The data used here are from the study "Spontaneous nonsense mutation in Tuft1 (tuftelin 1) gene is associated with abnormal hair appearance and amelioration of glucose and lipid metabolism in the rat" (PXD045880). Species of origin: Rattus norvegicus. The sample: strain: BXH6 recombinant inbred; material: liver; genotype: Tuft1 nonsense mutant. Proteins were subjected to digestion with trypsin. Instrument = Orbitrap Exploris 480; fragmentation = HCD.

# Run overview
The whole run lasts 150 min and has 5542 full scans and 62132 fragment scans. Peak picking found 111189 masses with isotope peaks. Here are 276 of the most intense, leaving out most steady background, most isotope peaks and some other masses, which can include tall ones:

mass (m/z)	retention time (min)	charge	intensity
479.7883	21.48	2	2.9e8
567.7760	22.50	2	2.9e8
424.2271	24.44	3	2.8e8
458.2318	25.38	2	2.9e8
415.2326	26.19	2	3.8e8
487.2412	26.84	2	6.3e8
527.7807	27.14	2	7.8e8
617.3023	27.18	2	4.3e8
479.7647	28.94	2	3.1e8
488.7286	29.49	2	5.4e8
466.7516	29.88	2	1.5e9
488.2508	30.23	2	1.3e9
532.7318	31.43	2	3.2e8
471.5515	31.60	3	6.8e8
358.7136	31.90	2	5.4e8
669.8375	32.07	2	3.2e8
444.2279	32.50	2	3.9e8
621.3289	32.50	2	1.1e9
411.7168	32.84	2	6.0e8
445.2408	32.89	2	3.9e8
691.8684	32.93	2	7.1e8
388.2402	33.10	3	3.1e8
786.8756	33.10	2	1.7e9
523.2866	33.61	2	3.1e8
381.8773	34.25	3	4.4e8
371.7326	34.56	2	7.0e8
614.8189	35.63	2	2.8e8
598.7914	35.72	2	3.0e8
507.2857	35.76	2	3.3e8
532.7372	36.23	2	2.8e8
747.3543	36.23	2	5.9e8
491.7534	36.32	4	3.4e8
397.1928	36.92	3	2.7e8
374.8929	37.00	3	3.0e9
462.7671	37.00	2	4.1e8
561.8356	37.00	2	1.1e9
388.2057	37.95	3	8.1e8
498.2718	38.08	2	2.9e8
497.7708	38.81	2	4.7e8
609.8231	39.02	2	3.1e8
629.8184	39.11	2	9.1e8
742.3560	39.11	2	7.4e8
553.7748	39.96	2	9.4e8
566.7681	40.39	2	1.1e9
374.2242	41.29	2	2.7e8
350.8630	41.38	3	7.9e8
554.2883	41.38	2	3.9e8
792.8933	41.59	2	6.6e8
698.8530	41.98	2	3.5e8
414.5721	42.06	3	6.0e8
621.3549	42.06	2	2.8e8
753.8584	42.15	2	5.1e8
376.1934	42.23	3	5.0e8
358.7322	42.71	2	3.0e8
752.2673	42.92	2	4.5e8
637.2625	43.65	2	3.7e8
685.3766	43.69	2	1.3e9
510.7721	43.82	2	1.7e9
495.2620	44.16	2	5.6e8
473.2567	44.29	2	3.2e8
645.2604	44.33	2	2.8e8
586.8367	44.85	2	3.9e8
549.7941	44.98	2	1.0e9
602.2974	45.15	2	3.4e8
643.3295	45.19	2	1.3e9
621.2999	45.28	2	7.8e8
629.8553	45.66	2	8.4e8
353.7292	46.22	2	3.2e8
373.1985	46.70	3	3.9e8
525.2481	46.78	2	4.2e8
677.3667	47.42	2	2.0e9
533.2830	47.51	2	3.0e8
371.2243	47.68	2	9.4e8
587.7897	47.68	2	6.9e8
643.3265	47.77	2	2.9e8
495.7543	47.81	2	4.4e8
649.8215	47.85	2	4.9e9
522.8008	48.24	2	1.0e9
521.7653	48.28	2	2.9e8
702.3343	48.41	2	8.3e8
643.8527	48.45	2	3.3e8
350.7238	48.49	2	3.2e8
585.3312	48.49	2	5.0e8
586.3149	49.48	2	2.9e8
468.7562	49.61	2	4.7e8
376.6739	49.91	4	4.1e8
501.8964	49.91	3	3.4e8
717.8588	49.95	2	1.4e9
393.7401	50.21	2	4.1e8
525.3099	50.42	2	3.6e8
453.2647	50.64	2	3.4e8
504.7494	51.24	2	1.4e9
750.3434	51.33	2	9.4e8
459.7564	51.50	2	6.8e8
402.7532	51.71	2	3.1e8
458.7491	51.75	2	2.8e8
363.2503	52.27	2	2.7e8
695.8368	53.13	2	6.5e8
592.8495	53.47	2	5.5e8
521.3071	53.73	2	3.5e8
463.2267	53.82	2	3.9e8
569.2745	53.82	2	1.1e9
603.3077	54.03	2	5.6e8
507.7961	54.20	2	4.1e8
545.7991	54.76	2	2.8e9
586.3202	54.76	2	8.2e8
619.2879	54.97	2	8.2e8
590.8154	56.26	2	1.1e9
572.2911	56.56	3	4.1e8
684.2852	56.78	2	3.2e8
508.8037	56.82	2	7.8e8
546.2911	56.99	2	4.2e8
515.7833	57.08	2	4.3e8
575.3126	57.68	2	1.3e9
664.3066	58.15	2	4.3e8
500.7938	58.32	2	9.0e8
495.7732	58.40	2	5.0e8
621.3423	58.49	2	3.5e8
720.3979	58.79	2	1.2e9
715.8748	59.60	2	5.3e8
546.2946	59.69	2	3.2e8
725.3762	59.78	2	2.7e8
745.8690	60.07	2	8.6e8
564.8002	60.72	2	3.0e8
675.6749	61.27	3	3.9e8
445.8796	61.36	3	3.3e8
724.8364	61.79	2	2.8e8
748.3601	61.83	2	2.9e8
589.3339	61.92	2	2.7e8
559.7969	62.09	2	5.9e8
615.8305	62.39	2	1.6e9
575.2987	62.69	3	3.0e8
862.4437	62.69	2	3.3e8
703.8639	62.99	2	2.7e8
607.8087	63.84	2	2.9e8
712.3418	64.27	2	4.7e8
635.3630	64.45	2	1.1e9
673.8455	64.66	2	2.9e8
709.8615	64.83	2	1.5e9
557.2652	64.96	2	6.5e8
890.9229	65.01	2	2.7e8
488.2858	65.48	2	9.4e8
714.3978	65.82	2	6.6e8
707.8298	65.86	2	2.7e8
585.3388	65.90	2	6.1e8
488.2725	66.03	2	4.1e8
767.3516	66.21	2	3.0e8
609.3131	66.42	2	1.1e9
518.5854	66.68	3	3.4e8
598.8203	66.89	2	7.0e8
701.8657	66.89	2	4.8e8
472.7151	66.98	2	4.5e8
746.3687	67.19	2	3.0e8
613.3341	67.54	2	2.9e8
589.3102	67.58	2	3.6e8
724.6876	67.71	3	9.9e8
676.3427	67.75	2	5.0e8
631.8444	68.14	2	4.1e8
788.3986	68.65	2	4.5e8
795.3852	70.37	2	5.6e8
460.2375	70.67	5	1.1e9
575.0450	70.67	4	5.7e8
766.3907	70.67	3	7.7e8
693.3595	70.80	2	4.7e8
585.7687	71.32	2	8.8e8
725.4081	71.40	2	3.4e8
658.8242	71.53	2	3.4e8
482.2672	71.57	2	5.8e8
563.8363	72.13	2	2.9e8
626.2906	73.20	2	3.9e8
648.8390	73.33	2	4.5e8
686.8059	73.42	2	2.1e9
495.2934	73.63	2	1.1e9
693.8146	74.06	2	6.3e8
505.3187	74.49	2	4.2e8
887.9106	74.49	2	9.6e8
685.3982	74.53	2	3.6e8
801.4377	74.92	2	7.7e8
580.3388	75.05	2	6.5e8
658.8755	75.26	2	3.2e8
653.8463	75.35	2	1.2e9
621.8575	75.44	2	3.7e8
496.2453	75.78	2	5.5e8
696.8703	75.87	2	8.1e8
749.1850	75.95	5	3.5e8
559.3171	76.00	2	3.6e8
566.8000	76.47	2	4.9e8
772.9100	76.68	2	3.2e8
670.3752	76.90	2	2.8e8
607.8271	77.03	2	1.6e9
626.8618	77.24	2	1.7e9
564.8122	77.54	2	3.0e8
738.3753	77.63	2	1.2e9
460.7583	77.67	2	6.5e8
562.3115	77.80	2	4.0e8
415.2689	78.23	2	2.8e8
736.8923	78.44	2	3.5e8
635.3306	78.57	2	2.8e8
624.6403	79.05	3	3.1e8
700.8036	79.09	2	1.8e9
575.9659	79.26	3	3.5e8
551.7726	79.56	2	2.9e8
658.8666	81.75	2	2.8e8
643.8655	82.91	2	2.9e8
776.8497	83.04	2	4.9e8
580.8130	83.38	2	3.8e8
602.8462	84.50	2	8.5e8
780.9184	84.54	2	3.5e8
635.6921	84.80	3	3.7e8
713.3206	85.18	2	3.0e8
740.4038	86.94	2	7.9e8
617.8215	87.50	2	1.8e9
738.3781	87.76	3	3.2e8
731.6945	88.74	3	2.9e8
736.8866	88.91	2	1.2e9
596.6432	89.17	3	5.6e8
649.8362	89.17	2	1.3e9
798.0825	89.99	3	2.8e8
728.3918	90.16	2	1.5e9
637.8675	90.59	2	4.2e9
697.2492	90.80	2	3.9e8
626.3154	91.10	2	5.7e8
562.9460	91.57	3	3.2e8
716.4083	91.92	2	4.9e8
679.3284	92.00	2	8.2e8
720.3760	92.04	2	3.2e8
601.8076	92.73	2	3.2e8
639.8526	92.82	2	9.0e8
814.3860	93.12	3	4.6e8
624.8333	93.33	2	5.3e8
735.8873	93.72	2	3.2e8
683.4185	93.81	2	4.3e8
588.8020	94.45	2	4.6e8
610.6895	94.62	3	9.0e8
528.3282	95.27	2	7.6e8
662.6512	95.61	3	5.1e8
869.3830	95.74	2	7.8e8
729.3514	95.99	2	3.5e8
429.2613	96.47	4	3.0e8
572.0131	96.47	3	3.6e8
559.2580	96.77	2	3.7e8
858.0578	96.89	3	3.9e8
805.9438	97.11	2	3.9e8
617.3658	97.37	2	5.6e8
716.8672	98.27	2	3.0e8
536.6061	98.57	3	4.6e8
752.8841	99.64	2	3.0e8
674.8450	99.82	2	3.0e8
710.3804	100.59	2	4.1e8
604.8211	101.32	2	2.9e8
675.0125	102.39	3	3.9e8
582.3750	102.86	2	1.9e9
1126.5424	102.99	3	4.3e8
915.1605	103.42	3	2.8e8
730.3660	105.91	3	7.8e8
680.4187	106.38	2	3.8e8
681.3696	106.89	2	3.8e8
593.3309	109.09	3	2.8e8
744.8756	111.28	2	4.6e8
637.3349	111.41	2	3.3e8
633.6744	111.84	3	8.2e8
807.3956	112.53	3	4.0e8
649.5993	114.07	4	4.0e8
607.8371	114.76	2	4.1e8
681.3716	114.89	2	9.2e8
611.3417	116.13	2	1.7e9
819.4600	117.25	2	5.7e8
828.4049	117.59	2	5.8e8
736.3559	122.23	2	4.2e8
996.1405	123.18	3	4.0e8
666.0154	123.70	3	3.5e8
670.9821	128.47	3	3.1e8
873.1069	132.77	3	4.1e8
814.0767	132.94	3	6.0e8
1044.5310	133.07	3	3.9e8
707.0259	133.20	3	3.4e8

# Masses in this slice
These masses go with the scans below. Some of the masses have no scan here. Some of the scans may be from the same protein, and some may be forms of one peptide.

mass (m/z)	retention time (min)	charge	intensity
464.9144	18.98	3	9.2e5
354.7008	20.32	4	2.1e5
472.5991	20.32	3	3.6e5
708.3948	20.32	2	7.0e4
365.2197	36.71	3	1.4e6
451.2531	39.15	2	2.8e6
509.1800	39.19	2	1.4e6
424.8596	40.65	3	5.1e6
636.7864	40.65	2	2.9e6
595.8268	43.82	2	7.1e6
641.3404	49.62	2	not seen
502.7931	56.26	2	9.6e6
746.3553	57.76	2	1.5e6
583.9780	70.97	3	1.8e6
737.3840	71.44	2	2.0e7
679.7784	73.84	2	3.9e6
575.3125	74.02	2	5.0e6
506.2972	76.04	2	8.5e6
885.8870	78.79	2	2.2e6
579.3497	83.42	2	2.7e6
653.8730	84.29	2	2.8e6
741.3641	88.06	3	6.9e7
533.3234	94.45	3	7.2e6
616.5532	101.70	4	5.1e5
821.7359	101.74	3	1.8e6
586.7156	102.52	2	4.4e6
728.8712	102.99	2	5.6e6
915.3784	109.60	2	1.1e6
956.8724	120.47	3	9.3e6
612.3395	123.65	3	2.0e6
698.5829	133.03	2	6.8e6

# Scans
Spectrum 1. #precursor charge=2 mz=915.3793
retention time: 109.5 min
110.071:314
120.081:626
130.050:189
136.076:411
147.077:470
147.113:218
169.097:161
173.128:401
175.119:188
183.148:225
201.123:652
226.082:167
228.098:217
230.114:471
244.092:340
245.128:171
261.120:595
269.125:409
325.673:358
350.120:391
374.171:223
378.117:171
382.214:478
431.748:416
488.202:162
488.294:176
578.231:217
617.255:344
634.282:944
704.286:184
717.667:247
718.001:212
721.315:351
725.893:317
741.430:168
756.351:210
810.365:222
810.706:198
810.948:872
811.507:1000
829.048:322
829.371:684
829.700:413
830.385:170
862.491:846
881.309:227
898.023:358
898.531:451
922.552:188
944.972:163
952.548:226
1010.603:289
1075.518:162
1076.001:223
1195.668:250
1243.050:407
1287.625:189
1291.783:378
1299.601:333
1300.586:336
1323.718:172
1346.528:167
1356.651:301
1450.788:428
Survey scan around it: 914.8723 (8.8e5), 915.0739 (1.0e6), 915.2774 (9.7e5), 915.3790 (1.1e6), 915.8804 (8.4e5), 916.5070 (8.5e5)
Assigned peaks: [(147.077, "y1"), (261.120, "y2"), (634.282, "y5"), (721.315, "y6"), (201.123, "b2"), (350.120, "b3"), (578.231, "b5"), (130.050, "y1-NH3"), (244.092, "y2-NH3"), (617.255, "y5-NH3"), (704.286, "y6-NH3"), (173.128, "a2"), (374.171, "internal PFE"), (378.117, "internal C[+45.9877]VE"), (120.081, "imm. F")]
Top candidate: TVC[+45.9877]VEMGDVESPFENQ (99%)
Source protein: 4-trimethylaminobutyraldehyde dehydrogenase (Aldh9a1, A0A0G2JSI1)

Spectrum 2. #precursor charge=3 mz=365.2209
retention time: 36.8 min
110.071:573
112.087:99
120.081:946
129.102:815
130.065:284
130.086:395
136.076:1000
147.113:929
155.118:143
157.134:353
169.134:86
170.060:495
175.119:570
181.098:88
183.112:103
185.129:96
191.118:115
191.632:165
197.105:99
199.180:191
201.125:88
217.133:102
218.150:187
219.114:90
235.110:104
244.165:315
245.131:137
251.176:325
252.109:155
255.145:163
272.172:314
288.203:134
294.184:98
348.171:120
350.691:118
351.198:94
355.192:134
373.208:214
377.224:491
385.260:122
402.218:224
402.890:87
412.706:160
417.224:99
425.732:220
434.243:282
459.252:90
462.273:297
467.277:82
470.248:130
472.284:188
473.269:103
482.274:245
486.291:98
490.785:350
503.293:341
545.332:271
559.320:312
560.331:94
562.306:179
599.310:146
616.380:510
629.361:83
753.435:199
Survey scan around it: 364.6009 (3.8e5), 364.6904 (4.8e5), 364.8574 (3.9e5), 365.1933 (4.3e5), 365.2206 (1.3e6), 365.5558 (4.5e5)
Assigned peaks: [(175.119, "y1"), (288.203, "y2"), (503.293, "y4"), (616.380, "y5"), (753.435, "y6"), (377.224, "y6²⁺"), (434.243, "y7²⁺"), (490.785, "y8²⁺"), (425.732, "y7-NH3²⁺"), (482.274, "y8-NH3²⁺"), (199.180, "a2"), (110.071, "imm. H"), (112.087, "imm. R-NH3")]
Top candidate: ILNHLNTLR (99%)
Source protein: Tripartite motif-containing protein 26 (Trim26, P62603)

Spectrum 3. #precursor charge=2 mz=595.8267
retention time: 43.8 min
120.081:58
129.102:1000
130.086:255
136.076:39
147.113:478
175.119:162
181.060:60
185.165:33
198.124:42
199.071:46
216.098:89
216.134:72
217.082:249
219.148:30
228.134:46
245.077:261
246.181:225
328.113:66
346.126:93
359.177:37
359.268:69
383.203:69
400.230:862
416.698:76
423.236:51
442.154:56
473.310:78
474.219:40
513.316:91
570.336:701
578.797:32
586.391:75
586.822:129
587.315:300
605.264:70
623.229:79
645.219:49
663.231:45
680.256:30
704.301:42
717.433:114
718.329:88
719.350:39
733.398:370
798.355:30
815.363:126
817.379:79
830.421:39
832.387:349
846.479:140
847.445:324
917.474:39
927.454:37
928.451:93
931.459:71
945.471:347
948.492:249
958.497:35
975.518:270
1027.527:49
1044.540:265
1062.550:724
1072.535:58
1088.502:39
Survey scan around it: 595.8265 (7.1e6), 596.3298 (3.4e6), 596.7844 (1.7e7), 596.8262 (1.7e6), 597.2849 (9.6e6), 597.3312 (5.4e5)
Assigned peaks: [(147.113, "y1"), (246.181, "y2"), (359.268, "y3"), (473.310, "y4"), (586.391, "y5"), (717.433, "y6"), (846.479, "y7"), (975.518, "y8"), (1062.550, "y9"), (216.134, "b2"), (474.219, "b4"), (605.264, "b5"), (832.387, "b7"), (416.698, "b7²⁺"), (945.471, "b8"), (1044.540, "b9"), (129.102, "y1-H2O"), (130.086, "y1-NH3"), (958.497, "y8-NH3"), (198.124, "b2-H2O"), (815.363, "b7-NH3"), (927.454, "b8-H2O"), (928.451, "b8-NH3"), (917.474, "a8"), (586.822, "precursor-H2O²⁺"), (587.315, "precursor-NH3²⁺"), (199.071, "internal SE-H2O"), (217.082, "internal SE"), (228.134, "internal LN"), (359.177, "internal MLN")]
Top candidate: KSEEMLNLVK (99%)
Source protein: Cytochrome P450 1A2 (Cyp1a2, P04799)
Likely co-fragmented peptide: DETNYGIPQR [z=2] - y1 175.119, b2 245.077, b3 346.126, y3 400.230, y4 513.316, y5 570.336, b5 623.229, b6 680.256, y6 733.398, y7 847.445, y8 948.492

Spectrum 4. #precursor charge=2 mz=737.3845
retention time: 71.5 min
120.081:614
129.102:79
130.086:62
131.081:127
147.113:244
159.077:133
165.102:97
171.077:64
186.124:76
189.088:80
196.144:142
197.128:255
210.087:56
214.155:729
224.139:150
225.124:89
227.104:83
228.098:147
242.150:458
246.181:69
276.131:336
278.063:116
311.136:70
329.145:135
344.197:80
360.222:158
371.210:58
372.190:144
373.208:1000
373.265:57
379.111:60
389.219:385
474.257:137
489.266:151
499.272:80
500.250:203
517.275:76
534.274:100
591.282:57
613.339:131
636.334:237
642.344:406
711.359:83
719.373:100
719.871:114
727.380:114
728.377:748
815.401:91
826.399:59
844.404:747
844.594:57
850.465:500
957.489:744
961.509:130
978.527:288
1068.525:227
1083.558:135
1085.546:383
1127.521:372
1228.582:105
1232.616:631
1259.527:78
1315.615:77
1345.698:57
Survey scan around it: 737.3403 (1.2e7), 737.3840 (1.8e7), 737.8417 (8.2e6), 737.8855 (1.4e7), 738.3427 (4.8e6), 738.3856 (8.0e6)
Assigned peaks: [(147.113, "y1"), (373.208, "y3"), (474.257, "y4"), (642.344, "y6"), (844.404, "y8"), (957.489, "y9"), (1085.546, "y10"), (1232.616, "y11"), (1345.698, "y12"), (242.150, "b2"), (389.219, "b3"), (517.275, "b4"), (129.102, "y1-H2O"), (130.086, "y1-NH3"), (826.399, "y8-H2O"), (1068.525, "y10-NH3"), (534.274, "y10-H2O²⁺"), (224.139, "b2-H2O"), (225.124, "b2-NH3"), (371.210, "b3-H2O"), (372.190, "b3-NH3"), (500.250, "b4-NH3"), (613.339, "b5-NH3"), (727.380, "b6-H2O"), (815.401, "b7-NH3"), (214.155, "a2"), (728.377, "precursor-H2O²⁺"), (227.104, "internal PE"), (120.081, "imm. F")]
Top candidate: QLFQLDSPATPEK (99%)
Source protein: Xanthine dehydrogenase/oxidase (Xdh, P22985)
Likely co-fragmented peptide: ASSTC[+45.9877]QLTFENVK [z=2] - b2 159.077, y2 246.181, y3 360.222, y4 489.266, y5 636.334, y7 850.465, y8 978.527, y9 1127.521

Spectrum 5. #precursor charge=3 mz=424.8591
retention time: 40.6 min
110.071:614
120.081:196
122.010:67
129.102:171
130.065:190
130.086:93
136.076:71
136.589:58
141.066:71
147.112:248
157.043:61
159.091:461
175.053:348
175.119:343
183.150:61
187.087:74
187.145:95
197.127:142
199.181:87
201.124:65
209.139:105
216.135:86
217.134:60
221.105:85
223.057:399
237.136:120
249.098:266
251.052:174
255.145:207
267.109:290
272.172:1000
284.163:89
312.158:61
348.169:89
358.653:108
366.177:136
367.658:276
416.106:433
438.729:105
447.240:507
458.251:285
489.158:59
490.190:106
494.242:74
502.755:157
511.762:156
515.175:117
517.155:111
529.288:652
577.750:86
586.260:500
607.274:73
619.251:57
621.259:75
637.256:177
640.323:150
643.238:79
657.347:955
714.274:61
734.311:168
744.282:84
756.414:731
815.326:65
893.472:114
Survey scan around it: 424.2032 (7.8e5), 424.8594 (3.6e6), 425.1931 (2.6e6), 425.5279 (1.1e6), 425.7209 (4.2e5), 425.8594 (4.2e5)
Assigned peaks: [(175.119, "y1"), (272.172, "y2"), (136.589, "y2²⁺"), (458.251, "y3"), (529.288, "y4"), (657.347, "y5"), (756.414, "y6"), (893.472, "y7"), (447.240, "y7²⁺"), (511.762, "y8²⁺"), (586.260, "y9²⁺"), (251.052, "b2"), (517.155, "b4"), (744.282, "b6"), (255.145, "y2-NH3"), (640.323, "y5-NH3"), (438.729, "y7-NH3²⁺"), (502.755, "y8-H2O²⁺"), (577.750, "y9-NH3²⁺"), (223.057, "a2"), (489.158, "a4"), (209.139, "internal HV-CO"), (237.136, "internal HV"), (249.098, "internal EH-H2O"), (267.109, "internal EH"), (348.169, "internal EHV-H2O"), (366.177, "internal EHV"), (416.106, "internal C[+45.9877]EH"), (515.175, "internal C[+45.9877]EHV"), (110.071, "imm. H"), (159.091, "imm. W")]
Top candidate: TC[+45.9877]EHVQAWPR (99%)
Source protein: Cytochrome P450 1A2 (Cyp1a2, P04799)

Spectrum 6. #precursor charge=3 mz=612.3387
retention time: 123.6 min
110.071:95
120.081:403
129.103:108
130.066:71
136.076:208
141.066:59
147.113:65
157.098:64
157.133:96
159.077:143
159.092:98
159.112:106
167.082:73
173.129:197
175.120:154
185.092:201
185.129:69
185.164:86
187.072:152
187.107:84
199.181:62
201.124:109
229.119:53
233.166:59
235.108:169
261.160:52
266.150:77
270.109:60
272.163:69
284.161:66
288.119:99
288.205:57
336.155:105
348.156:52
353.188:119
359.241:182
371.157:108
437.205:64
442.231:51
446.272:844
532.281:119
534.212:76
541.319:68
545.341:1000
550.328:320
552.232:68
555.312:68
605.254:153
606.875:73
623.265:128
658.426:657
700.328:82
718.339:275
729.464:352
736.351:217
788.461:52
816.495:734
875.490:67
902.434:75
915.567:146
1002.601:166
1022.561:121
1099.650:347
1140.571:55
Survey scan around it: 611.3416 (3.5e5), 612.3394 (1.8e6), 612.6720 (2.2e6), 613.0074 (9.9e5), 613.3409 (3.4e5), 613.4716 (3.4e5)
Assigned peaks: [(175.120, "y1"), (288.205, "y2"), (359.241, "y3"), (446.272, "y4"), (545.341, "y5"), (658.426, "y6"), (729.464, "y7"), (816.495, "y8"), (915.567, "y9"), (1002.601, "y10"), (1099.650, "y11"), (550.328, "y11²⁺"), (606.875, "y12²⁺"), (187.072, "b2"), (288.119, "b3"), (552.232, "b5"), (623.265, "b6"), (736.351, "b7"), (541.319, "y11-H2O²⁺"), (270.109, "b3-H2O"), (371.157, "b4-H2O"), (605.254, "b6-H2O"), (718.339, "b7-H2O"), (902.434, "b9-H2O"), (159.077, "a2"), (157.098, "internal PS-CO"), (157.133, "internal AL-CO"), (159.112, "internal SV-CO"), (167.082, "internal PS-H2O"), (185.092, "internal PS"), (185.129, "internal AL"), (187.107, "internal SV"), (235.108, "internal YA"), (266.150, "internal PSV-H2O"), (272.163, "internal SAL"), (284.161, "internal PSV"), (336.155, "internal TYA"), (437.205, "internal TTYA"), (442.231, "internal PSVSA"), (555.312, "internal PSVSAL"), (136.076, "imm. Y")]
Top candidate: ADTTYALPSVSALVSALR (99%)
Source protein: Afamin (Afm, P36953)

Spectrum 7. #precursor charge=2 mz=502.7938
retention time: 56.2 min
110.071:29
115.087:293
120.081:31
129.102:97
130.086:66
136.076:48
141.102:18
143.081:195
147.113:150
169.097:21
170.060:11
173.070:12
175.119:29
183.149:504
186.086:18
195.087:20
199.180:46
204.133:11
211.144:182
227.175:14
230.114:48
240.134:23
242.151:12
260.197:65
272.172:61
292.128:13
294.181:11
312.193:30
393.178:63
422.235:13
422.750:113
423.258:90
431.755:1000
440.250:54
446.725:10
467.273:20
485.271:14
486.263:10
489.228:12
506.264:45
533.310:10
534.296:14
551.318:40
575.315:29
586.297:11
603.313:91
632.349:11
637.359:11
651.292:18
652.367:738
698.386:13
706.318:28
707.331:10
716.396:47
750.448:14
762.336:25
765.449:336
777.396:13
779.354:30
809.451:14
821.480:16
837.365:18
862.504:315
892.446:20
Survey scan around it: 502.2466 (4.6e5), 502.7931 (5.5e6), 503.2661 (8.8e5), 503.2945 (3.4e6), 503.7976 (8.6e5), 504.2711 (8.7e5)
Assigned peaks: [(147.113, "y1"), (260.197, "y2"), (423.258, "y3"), (551.318, "y4"), (652.367, "y5"), (765.449, "y6"), (862.504, "y7"), (431.755, "y7²⁺"), (467.273, "y8²⁺"), (143.081, "b2"), (240.134, "b3"), (129.102, "y1-H2O"), (130.086, "y1-NH3"), (533.310, "y4-H2O"), (534.296, "y4-NH3"), (422.750, "y7-H2O²⁺"), (115.087, "a2"), (141.102, "internal AP-CO"), (169.097, "internal AP"), (183.149, "internal PI-CO"), (211.144, "internal PI"), (230.114, "internal TQ"), (292.128, "internal QY"), (294.181, "internal PIT-H2O"), (312.193, "internal PIT"), (393.178, "internal TQY"), (440.250, "internal PITQ"), (506.264, "internal ITQY"), (603.313, "internal PITQY"), (716.396, "internal PITQYL"), (136.076, "imm. Y")]
Top candidate: AAPITQYLK (99%)
Source protein: Afamin (Afm, P36953)

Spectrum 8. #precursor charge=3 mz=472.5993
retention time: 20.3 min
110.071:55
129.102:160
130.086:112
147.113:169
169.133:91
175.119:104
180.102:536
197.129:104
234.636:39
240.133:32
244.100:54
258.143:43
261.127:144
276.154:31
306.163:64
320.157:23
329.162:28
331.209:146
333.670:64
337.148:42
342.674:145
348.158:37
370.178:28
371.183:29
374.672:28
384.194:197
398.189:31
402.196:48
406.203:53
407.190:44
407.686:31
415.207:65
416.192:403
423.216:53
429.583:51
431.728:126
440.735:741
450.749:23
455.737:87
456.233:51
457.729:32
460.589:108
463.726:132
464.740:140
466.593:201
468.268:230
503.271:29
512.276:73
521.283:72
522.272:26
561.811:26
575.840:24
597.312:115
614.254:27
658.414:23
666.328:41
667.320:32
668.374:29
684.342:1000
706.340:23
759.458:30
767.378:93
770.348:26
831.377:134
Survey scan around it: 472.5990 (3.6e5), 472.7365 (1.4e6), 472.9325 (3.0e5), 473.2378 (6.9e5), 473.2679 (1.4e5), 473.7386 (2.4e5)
Assigned peaks: [(147.113, "y1"), (276.154, "y2"), (658.414, "y6"), (759.458, "y7"), (429.583, "y11³⁺"), (423.216, "b3"), (329.162, "b5²⁺"), (415.207, "b7²⁺"), (464.740, "b8²⁺"), (521.283, "b9²⁺"), (129.102, "y1-H2O"), (130.086, "y1-NH3"), (258.143, "y2-H2O"), (320.157, "b5-H2O²⁺"), (406.203, "b7-H2O²⁺"), (455.737, "b8-H2O²⁺"), (456.233, "b8-NH3²⁺"), (512.276, "b9-H2O²⁺"), (561.811, "b10-H2O²⁺"), (466.593, "precursor-H2O³⁺"), (110.071, "imm. H")]
Top candidate: EHRPHTAVLVEK (99%)
Source protein: Tripartite motif-containing protein 26 (Trim26, P62603)

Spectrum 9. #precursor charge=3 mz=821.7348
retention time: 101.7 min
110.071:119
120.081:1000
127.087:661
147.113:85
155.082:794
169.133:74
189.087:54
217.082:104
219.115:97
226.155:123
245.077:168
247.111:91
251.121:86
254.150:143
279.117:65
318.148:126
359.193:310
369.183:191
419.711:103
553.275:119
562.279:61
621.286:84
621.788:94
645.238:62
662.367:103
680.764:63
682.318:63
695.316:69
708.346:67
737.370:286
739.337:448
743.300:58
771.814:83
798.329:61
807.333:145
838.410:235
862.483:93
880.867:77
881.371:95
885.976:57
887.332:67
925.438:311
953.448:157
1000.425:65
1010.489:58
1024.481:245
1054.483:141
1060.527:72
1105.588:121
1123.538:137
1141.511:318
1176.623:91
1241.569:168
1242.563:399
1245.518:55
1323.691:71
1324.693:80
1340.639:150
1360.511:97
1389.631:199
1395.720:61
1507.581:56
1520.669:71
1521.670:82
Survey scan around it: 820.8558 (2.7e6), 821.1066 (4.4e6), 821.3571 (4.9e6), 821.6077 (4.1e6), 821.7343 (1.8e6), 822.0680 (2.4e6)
Assigned peaks: [(737.370, "y6"), (369.183, "y6²⁺"), (838.410, "y7"), (419.711, "y7²⁺"), (953.448, "y8"), (1024.481, "y9"), (1123.538, "y10"), (562.279, "y10²⁺"), (885.976, "y17²⁺"), (1060.527, "y20²⁺"), (245.077, "b2"), (887.332, "b8"), (1000.425, "b9"), (1241.569, "b12"), (621.286, "b12²⁺"), (1340.639, "b13"), (553.275, "y10-H2O²⁺"), (217.082, "a2"), (110.071, "imm. H"), (621.788, "b12²⁺ M+1")]
Top candidate: DEVTC[+45.9877]VGHIIGAVVADTPEHAQR (99%)
Source protein: Xanthine dehydrogenase/oxidase (Xdh, P22985)
Likely co-fragmented peptide: M[+15.9949]VAFAGWSLPVQYR [z=2] - b2 247.111, b3 318.148, y5 662.367, y7 862.483, y10 1176.623, y11 1323.691

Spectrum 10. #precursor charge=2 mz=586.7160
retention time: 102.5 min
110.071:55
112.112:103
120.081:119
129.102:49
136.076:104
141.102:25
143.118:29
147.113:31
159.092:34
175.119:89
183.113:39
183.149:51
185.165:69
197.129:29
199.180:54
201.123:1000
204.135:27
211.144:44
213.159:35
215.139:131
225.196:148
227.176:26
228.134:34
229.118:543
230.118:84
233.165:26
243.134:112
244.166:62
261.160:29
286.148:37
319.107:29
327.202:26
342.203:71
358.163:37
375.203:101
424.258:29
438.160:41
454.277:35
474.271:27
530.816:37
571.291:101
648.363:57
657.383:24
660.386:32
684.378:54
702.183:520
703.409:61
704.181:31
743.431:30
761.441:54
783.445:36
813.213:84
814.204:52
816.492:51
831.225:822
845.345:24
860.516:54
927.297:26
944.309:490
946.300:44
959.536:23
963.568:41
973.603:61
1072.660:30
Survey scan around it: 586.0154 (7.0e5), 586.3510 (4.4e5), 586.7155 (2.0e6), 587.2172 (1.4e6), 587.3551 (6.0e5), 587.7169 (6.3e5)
Assigned peaks: [(175.119, "y1"), (438.160, "y3"), (702.183, "y5"), (831.225, "y6"), (944.309, "y7"), (229.118, "b2"), (342.203, "b3"), (813.213, "y6-H2O"), (814.204, "y6-NH3"), (201.123, "a2"), (199.180, "internal LL-CO"), (215.139, "internal LE-CO"), (227.176, "internal LL"), (243.134, "internal LE"), (358.163, "internal LED")]
Top candidate: DLLEDC[+45.9877]C[+45.9877]NR (99%)
Source protein: Afamin (Afm, P36953)

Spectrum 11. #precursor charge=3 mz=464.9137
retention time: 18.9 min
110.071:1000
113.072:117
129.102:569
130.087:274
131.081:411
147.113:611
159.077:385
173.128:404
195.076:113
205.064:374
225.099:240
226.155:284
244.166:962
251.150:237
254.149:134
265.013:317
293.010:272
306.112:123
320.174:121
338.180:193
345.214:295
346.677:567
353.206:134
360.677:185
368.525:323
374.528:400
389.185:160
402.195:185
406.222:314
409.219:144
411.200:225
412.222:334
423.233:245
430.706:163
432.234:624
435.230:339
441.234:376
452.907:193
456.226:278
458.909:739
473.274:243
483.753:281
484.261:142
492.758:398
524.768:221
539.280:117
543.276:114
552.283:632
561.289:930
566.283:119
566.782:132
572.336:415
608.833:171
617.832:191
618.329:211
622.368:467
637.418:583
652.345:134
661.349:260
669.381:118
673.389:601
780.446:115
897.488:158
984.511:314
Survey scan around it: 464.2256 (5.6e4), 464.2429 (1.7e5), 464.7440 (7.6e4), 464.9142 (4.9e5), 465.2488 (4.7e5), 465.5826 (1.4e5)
Assigned peaks: [(147.113, "y1"), (244.166, "y2"), (345.214, "y3"), (473.274, "y4"), (572.336, "y5"), (673.389, "y6"), (897.488, "y8"), (984.511, "y9"), (492.758, "y9²⁺"), (561.289, "y10²⁺"), (374.528, "y10³⁺"), (617.832, "y11²⁺"), (412.222, "y11³⁺"), (661.349, "y12²⁺"), (441.234, "y12³⁺"), (159.077, "b2"), (409.219, "b4"), (360.677, "b7²⁺"), (411.200, "b8²⁺"), (524.768, "b10²⁺"), (129.102, "y1-H2O"), (130.087, "y1-NH3"), (226.155, "y2-H2O"), (483.753, "y9-H2O²⁺"), (552.283, "y10-H2O²⁺"), (652.345, "y12-H2O²⁺"), (254.149, "b3-H2O"), (402.195, "b8-H2O²⁺"), (566.283, "b11-H2O²⁺"), (131.081, "a2"), (458.909, "precursor-H2O³⁺"), (225.099, "internal HS"), (251.150, "internal LH"), (320.174, "internal SLH-H2O"), (338.180, "internal SLH"), (110.071, "imm. H"), (566.782, "b11-H2O²⁺ M+1"), (618.329, "y11²⁺ M+1")]
Top candidate: ASLHSSHTVQTPK (99%)
Source protein: Large ribosomal subunit protein bL17m (Mrpl17, Q6PDW6)

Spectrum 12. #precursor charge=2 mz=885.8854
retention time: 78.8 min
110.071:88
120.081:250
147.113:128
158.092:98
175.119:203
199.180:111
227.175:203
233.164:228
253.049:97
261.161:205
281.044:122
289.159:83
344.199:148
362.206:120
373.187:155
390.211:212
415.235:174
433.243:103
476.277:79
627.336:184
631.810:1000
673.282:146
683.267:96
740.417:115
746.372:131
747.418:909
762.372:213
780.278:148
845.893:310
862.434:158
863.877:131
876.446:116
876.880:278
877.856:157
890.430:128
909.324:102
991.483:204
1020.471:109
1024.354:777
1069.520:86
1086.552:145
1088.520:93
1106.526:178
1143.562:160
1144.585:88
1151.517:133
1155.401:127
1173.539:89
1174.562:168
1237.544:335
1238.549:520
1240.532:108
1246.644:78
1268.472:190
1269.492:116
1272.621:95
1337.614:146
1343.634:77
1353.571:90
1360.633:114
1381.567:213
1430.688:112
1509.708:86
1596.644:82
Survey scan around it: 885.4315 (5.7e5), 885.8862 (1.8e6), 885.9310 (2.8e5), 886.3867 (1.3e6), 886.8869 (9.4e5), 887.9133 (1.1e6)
Assigned peaks: [(175.119, "y1"), (289.159, "y3"), (390.211, "y4"), (747.418, "y7"), (862.434, "y8"), (991.483, "y9"), (1106.526, "y10"), (631.810, "y11²⁺"), (281.044, "b2"), (780.278, "b6"), (909.324, "b7"), (1024.354, "b8"), (1155.401, "b9"), (1268.472, "b10"), (1381.567, "b11"), (1596.644, "b14"), (158.092, "y1-NH3"), (373.187, "y4-NH3"), (1088.520, "y10-H2O"), (1360.633, "y12-NH3"), (253.049, "a2"), (1353.571, "a11"), (876.880, "precursor-H2O²⁺"), (199.180, "internal LI-CO"), (227.175, "internal LI")]
Top candidate: C[+45.9877]MLDRDEDMLITGGR (99%)
Source protein: Xanthine dehydrogenase/oxidase (Xdh, P22985)
Likely co-fragmented peptide: FLTAVSMEQPEM[+15.9949]LEK [z=2] - y1 147.113, b2 261.161, b3 362.206, b4 433.243, y6 762.372, y7 890.430, y10 1237.544

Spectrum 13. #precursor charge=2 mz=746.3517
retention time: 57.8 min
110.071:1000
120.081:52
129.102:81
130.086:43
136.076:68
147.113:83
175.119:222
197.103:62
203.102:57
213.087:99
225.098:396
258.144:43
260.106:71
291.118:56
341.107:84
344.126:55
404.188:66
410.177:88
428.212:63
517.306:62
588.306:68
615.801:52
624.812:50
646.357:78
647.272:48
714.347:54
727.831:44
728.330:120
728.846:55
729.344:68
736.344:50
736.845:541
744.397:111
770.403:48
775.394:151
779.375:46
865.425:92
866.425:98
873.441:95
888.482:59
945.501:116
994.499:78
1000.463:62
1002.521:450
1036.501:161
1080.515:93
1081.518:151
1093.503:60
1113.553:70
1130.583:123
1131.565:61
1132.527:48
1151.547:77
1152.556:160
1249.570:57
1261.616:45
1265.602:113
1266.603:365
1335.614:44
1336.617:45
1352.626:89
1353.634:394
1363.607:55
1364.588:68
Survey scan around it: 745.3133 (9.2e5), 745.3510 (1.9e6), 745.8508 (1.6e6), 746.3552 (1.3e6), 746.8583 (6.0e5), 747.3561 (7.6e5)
Assigned peaks: [(175.119, "y1"), (517.306, "y4"), (646.357, "y5"), (775.394, "y6"), (888.482, "y7"), (945.501, "y8"), (1002.521, "y9"), (1130.583, "y10"), (1261.616, "y11"), (1113.553, "y10-NH3"), (213.087, "b2-H2O"), (344.126, "b3-H2O"), (203.102, "a2")]
Top candidate: ETMQGGLEETLQR (90%)
Source protein: Biogenesis of lysosome-related organelles complex 1 subunit 5 (Bloc1s5, B2GV52)

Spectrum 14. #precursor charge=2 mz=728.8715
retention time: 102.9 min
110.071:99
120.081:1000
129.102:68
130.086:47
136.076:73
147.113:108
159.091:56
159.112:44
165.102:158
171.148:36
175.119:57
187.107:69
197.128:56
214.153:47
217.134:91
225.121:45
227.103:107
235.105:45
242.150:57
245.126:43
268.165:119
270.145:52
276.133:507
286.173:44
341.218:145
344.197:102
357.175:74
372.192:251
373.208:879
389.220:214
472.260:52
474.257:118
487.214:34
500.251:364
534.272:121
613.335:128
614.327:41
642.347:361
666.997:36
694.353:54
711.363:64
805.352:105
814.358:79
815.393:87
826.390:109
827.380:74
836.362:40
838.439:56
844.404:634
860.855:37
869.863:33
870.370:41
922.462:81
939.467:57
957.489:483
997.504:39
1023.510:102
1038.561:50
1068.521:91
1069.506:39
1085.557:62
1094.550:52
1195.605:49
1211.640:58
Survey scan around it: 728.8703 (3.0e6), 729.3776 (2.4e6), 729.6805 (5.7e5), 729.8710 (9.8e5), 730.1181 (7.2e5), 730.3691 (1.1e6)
Relative to scan 4, the neutral mass is about 17.03 Da lighter. Shared peaks include scan 4's y1, y3, y4, y6, y8, y9 and y10. Moved by the same mass: that scan's b2 to 225.121, b3 to 372.192, b4 to 500.251.
Assigned peaks: [(147.113, "y1"), (373.208, "y3"), (474.257, "y4"), (642.347, "y6"), (844.404, "y8"), (957.489, "y9"), (1085.557, "y10"), (225.121, "b2"), (372.192, "b3"), (500.251, "b4"), (613.335, "b5"), (815.393, "b7"), (129.102, "y1-H2O"), (130.086, "y1-NH3"), (711.363, "y7-H2O"), (826.390, "y8-H2O"), (827.380, "y8-NH3"), (1068.521, "y10-NH3"), (534.272, "y10-H2O²⁺"), (197.128, "a2"), (344.197, "a3"), (214.153, "internal QL-CO"), (227.103, "internal PE"), (242.150, "internal QL"), (270.145, "internal PAT"), (276.133, "internal FQ"), (357.175, "internal QLD"), (389.220, "internal LFQ"), (120.081, "imm. F")]
Top candidate: [-17.0265]-QLFQLDSPATPEK (99%)
Source protein: Xanthine dehydrogenase/oxidase (Xdh, P22985)

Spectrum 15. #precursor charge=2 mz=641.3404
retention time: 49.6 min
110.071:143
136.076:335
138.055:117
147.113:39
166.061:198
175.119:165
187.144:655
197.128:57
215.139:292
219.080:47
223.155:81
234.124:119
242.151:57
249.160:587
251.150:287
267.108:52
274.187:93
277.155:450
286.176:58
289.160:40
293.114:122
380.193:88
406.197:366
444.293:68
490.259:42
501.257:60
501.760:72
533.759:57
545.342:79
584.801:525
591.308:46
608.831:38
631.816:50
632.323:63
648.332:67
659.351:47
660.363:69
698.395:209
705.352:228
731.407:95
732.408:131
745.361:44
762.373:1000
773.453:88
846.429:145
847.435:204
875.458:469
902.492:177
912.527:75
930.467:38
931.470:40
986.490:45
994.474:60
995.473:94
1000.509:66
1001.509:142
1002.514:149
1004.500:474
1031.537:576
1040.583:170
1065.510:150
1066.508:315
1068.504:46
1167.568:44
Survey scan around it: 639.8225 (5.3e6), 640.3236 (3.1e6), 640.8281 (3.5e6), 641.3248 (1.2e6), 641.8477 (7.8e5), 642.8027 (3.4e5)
Assigned peaks: [(175.119, "y1"), (444.293, "y4"), (545.342, "y5"), (660.363, "y6"), (773.453, "y7"), (902.492, "y8"), (1031.537, "y9"), (584.801, "y10²⁺"), (251.150, "b2"), (380.193, "b3"), (223.155, "a2"), (110.071, "imm. H")]
Top candidate: IHEELDTVIGR (90%)
Source protein: Cytochrome P450 1A2 (Cyp1a2, P04799)
Likely co-fragmented peptide: LYEIGGGTSEVR [z=2] - y2 274.187, b2 277.155, b3 406.197, y4 490.259, y5 591.308, y6 648.332, y7 705.352, y8 762.373, y9 875.458, y10 1004.500, y11 1167.568

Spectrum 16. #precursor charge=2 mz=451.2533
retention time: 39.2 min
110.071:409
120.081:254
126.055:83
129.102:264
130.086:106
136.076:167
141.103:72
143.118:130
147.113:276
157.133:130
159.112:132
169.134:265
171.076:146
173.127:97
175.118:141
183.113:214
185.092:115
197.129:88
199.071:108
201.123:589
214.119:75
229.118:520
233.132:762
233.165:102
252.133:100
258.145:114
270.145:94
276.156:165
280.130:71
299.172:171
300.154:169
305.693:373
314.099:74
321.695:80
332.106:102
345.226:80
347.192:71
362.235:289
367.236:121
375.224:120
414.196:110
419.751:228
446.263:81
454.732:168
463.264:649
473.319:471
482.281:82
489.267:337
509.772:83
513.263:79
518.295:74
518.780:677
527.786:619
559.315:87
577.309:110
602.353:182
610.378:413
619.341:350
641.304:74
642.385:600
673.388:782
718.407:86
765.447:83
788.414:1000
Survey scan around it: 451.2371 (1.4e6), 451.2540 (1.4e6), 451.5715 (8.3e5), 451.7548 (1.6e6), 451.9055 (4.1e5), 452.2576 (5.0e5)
Assigned peaks: [(147.113, "y1"), (276.156, "y2"), (375.224, "y3"), (489.267, "y4"), (602.353, "y5"), (673.388, "y6"), (788.414, "y7"), (229.118, "b2"), (300.154, "b3"), (129.102, "y1-H2O"), (130.086, "y1-NH3"), (258.145, "y2-H2O"), (201.123, "a2"), (299.172, "internal AIN"), (414.196, "internal DAIN")]
Top candidate: LDAINVEK (99%)
Source protein: Geranylgeranyl transferase type-2 subunit beta (Rabggtb, Q08603)

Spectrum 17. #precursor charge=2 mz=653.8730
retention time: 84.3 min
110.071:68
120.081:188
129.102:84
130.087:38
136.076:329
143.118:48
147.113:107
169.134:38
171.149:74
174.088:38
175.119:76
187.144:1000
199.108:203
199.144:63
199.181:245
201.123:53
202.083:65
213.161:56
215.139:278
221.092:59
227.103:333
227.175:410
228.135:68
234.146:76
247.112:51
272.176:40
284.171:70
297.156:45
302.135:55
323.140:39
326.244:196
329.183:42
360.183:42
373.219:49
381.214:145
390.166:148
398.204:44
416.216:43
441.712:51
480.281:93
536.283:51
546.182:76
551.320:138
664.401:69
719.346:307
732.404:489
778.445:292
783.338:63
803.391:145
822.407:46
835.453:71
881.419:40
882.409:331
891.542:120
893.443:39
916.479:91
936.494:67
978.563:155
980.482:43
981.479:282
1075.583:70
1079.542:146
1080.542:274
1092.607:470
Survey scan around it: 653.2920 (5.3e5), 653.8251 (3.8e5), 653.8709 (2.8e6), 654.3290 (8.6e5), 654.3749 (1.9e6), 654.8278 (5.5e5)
Assigned peaks: [(147.113, "y1"), (234.146, "y2"), (381.214, "y3"), (480.281, "y4"), (551.320, "y5"), (664.401, "y6"), (778.445, "y7"), (978.563, "y9"), (1092.607, "y10"), (215.139, "b2"), (329.183, "b3"), (416.216, "b4"), (129.102, "y1-H2O"), (130.087, "y1-NH3"), (1075.583, "y10-NH3"), (398.204, "b4-H2O"), (187.144, "a2"), (120.081, "imm. F")]
Top candidate: TLNSINIAVFSK (99%)
Source protein: Afamin (Afm, P36953)

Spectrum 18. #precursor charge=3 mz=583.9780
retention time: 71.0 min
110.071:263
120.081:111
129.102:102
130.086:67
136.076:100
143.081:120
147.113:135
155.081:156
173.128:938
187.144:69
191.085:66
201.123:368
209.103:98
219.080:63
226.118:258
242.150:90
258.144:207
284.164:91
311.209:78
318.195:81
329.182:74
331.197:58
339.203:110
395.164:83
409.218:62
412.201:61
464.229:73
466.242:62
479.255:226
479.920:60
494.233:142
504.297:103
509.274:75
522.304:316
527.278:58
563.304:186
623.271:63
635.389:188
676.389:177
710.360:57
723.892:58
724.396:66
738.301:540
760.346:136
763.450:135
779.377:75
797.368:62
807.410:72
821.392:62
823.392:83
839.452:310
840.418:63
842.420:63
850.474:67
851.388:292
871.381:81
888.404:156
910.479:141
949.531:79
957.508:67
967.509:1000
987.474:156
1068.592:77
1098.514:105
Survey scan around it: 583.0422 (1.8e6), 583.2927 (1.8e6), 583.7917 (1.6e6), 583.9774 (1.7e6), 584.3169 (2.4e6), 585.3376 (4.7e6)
Assigned peaks: [(147.113, "y1"), (760.346, "y6"), (888.404, "y7"), (987.474, "y8"), (209.103, "b2"), (409.218, "b4"), (522.304, "b5"), (635.389, "b6"), (318.195, "b6²⁺"), (763.450, "b7"), (129.102, "y1-H2O"), (130.086, "y1-NH3"), (871.381, "y7-NH3"), (1098.514, "y9-NH3"), (504.297, "b5-H2O"), (110.071, "imm. H")]
Top candidate: HAVTLLQVQDC[+45.9877]HVLK (99%)
Source protein: Large ribosomal subunit protein uL3m (Mrpl3, P18665)

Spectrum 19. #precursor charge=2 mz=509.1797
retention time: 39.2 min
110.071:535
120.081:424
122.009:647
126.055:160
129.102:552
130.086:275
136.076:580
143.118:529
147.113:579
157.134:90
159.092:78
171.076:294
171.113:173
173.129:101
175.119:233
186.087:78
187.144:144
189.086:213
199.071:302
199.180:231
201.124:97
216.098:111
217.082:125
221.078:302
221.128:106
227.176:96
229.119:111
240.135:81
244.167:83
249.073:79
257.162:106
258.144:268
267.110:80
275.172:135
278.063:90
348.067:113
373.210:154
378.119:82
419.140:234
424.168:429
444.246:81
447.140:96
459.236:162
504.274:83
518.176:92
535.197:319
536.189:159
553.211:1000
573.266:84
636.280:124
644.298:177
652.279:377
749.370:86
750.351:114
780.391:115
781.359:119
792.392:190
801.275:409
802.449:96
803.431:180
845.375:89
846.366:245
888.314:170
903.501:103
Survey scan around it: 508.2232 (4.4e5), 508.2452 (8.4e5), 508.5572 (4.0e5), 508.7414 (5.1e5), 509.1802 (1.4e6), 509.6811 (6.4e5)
Assigned peaks: [(147.113, "y1"), (275.172, "y2"), (424.168, "y3"), (553.211, "y4"), (652.279, "y5"), (801.275, "y6"), (888.314, "y7"), (217.082, "b2"), (129.102, "y1-H2O"), (130.086, "y1-NH3"), (257.162, "y2-H2O"), (258.144, "y2-NH3"), (535.197, "y4-H2O"), (536.189, "y4-NH3"), (199.071, "b2-H2O"), (348.067, "b3-H2O"), (447.140, "b4-H2O"), (189.086, "a2")]
Top candidate: ESC[+45.9877]VEC[+45.9877]QK (99%)
Source protein: LIM domain and actin-binding protein 1 (Lima1, F1LR10)

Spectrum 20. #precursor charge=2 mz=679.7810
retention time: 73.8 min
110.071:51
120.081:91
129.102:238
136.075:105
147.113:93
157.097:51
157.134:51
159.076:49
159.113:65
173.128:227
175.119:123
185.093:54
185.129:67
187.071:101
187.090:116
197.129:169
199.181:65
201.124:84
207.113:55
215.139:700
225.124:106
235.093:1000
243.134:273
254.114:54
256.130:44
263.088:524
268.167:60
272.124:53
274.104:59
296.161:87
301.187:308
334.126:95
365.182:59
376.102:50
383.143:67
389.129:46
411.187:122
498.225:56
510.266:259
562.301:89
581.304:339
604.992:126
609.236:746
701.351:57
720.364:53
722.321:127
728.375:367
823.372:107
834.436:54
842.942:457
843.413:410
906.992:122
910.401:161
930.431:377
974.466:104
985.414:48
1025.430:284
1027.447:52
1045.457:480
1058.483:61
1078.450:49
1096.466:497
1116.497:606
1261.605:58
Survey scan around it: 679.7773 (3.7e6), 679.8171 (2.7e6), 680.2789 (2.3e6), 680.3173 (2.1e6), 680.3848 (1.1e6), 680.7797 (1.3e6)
Assigned peaks: [(147.113, "y1"), (383.143, "y3"), (609.236, "y5"), (722.321, "y6"), (823.372, "y7"), (910.401, "y8"), (1025.430, "y9"), (1096.466, "y10"), (263.088, "b2"), (334.126, "b3"), (129.102, "y1-H2O"), (1078.450, "y10-H2O"), (235.093, "a2"), (274.104, "internal ADS"), (376.102, "internal PEC[+45.9877]")]
Top candidate: C[+45.9877]LADSTLPEC[+45.9877]SK (99%)
Source protein: Afamin (Afm, P36953)

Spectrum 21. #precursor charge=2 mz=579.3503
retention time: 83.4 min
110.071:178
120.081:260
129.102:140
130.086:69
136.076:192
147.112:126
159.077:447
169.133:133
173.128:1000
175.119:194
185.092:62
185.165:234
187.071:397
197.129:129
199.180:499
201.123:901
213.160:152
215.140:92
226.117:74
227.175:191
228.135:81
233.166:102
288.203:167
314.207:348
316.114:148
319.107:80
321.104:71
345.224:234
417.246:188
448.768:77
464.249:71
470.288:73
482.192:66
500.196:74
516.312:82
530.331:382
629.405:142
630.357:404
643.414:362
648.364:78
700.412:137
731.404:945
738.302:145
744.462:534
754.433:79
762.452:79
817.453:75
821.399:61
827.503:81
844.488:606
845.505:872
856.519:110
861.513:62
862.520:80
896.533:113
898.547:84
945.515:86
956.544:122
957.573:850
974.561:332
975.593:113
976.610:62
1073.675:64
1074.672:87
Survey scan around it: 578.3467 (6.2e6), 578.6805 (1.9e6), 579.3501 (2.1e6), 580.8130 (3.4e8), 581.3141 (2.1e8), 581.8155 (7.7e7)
Assigned peaks: [(175.119, "y1"), (288.203, "y2"), (345.224, "y3"), (630.357, "y6"), (731.404, "y7"), (844.488, "y8"), (957.573, "y9"), (201.123, "b2"), (314.207, "b3"), (470.288, "y9-H2O²⁺"), (173.128, "a2")]
Top candidate: TVLLTGLDGIR (99%)
Source protein: N-myc (and STAT) interactor (Nmi, A0ABK0L347)

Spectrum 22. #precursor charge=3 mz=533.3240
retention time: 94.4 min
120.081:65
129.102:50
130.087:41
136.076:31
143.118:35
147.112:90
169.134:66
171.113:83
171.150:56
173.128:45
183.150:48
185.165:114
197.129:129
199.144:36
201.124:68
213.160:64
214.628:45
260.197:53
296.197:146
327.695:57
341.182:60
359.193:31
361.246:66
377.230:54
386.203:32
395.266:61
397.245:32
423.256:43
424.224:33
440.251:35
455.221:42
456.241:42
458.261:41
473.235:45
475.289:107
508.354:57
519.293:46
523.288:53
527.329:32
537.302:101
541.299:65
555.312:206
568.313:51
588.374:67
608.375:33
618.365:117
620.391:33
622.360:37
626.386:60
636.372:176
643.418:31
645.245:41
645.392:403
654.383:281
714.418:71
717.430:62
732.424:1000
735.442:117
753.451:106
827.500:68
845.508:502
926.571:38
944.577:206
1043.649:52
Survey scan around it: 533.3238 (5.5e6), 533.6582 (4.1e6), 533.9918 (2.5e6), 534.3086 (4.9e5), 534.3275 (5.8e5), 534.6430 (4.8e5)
Assigned peaks: [(147.112, "y1"), (260.197, "y2"), (361.246, "y3"), (475.289, "y4"), (588.374, "y5"), (645.392, "y6"), (732.424, "y7"), (845.508, "y8"), (423.256, "y8²⁺"), (944.577, "y9"), (1043.649, "y10"), (620.391, "y12²⁺"), (714.418, "y14²⁺"), (171.113, "b2"), (359.193, "b4"), (456.241, "b5"), (555.312, "b6"), (654.383, "b7"), (753.451, "b8"), (129.102, "y1-H2O"), (130.087, "y1-NH3"), (458.261, "y4-NH3"), (827.500, "y8-H2O"), (926.571, "y9-H2O"), (341.182, "b4-H2O"), (537.302, "b6-H2O"), (636.372, "b7-H2O"), (735.442, "b8-H2O"), (143.118, "a2"), (626.386, "a7"), (169.134, "internal PV-CO"), (171.150, "internal VV-CO"), (173.128, "internal LS-CO"), (185.165, "internal VL-CO"), (197.129, "internal PV"), (199.144, "internal VV"), (201.124, "internal LS"), (213.160, "internal VL"), (296.197, "internal PVV"), (386.203, "internal GLNT"), (395.266, "internal PVVV"), (397.245, "internal TPVV")]
Top candidate: IGSTPVVVLSGLNTIK (99%)
Source protein: Cytochrome P450 1A2 (Cyp1a2, P04799) (or a close relative)

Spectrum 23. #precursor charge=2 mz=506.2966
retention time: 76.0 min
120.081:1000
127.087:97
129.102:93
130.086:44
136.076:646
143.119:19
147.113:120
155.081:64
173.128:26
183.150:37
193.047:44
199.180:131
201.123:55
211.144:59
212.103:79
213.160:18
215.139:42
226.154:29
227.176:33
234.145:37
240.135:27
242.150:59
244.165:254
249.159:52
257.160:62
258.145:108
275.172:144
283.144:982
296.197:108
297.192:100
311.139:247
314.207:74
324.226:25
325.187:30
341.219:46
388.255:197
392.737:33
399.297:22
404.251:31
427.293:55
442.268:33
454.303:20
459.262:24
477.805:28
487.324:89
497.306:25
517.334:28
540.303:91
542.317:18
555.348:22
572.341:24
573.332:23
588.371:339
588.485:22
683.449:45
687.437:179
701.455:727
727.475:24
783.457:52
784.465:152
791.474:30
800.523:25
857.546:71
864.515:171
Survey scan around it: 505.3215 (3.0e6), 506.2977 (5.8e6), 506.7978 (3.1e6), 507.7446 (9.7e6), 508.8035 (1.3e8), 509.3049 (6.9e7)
Assigned peaks: [(147.113, "y1"), (275.172, "y2"), (388.255, "y3"), (487.324, "y4"), (244.165, "y4²⁺"), (588.371, "y5"), (701.455, "y6"), (864.515, "y7"), (311.139, "b2"), (129.102, "y1-H2O"), (130.086, "y1-NH3"), (257.160, "y2-H2O"), (258.145, "y2-NH3"), (683.449, "y6-H2O"), (283.144, "a2"), (173.128, "internal TV-CO"), (201.123, "internal TV"), (213.160, "internal VL"), (215.139, "internal LT"), (242.150, "internal LQ"), (296.197, "internal LTV-H2O"), (314.207, "internal LTV"), (341.219, "internal VLQ"), (427.293, "internal LTVL"), (442.268, "internal TVLQ"), (120.081, "imm. F"), (136.076, "imm. Y")]
Top candidate: FYLTVLQK (99%)
Source protein: Xanthine dehydrogenase/oxidase (Xdh, P22985)
Likely co-fragmented peptide: GPGIGLLGISK [z=2] - b2 155.081, b3 212.103, y2 234.145, b4 325.187, y4 404.251, y5 517.334, y7 687.437, y8 800.523, y9 857.546

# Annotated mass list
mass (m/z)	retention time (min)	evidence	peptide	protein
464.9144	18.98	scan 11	ASLHSSHTVQTPK	Mrpl17
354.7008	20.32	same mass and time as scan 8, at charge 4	EHRPHTAVLVEK	Trim26
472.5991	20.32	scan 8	EHRPHTAVLVEK	Trim26
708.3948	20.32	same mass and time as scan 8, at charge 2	EHRPHTAVLVEK	Trim26
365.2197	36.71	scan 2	ILNHLNTLR	Trim26
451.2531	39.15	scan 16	LDAINVEK	Rabggtb
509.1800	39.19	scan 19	ESC[+45.9877]VEC[+45.9877]QK	Lima1
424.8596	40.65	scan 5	TC[+45.9877]EHVQAWPR	Cyp1a2
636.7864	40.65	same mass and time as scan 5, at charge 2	TC[+45.9877]EHVQAWPR	Cyp1a2
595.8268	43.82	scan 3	KSEEMLNLVK	Cyp1a2
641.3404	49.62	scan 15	IHEELDTVIGR	Cyp1a2
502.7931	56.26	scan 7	AAPITQYLK	Afm
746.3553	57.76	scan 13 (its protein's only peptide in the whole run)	ETMQGGLEETLQR	Bloc1s5 (rests on one peptide)
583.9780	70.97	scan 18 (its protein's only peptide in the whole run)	HAVTLLQVQDC[+45.9877]HVLK	Mrpl3 (rests on one peptide)
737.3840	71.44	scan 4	QLFQLDSPATPEK	Xdh
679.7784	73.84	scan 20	C[+45.9877]LADSTLPEC[+45.9877]SK	Afm
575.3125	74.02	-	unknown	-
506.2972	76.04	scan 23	FYLTVLQK	Xdh
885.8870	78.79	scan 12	C[+45.9877]MLDRDEDMLITGGR	Xdh
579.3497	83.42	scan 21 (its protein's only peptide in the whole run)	TVLLTGLDGIR	Nmi (rests on one peptide)
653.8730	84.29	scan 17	TLNSINIAVFSK	Afm
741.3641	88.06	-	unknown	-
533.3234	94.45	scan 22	IGSTPVVVLSGLNTIK	Cyp1a2 (or a close relative)
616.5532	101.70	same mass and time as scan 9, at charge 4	DEVTC[+45.9877]VGHIIGAVVADTPEHAQR	Xdh
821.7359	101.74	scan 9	DEVTC[+45.9877]VGHIIGAVVADTPEHAQR	Xdh
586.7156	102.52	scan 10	DLLEDC[+45.9877]C[+45.9877]NR	Afm
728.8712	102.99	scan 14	[-17.0265]-QLFQLDSPATPEK	Xdh
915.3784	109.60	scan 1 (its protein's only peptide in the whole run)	TVC[+45.9877]VEMGDVESPFENQ	Aldh9a1 (rests on one peptide)
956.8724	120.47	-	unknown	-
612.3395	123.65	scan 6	ADTTYALPSVSALVSALR	Afm
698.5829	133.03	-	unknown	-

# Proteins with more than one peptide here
- Scans 2 and 8: 2 peptides of Tripartite motif-containing protein 26 (Trim26, P62603). These scans cover residues 129-140 and 149-157 of its 542 residues.
- Scans 3, 5, 15 and 22: 4 peptides of Cytochrome P450 1A2 (Cyp1a2, P04799). These scans cover residues 79-94, 211-220, 341-351 and 501-510 of its 513 residues. 1 of the peptides could also come from a close relative.
- Scans 4, 9, 12, 14 and 23: 4 peptides of Xanthine dehydrogenase/oxidase (Xdh, P22985). These scans cover residues 518-525, 658-680, 825-839 and 1291-1303 of its 1331 residues.
- Scans 6, 7, 10, 17 and 20: 5 peptides of Afamin (Afm, P36953). These scans cover residues 77-88, 206-214, 234-245, 379-387 and 515-532 of its 608 residues.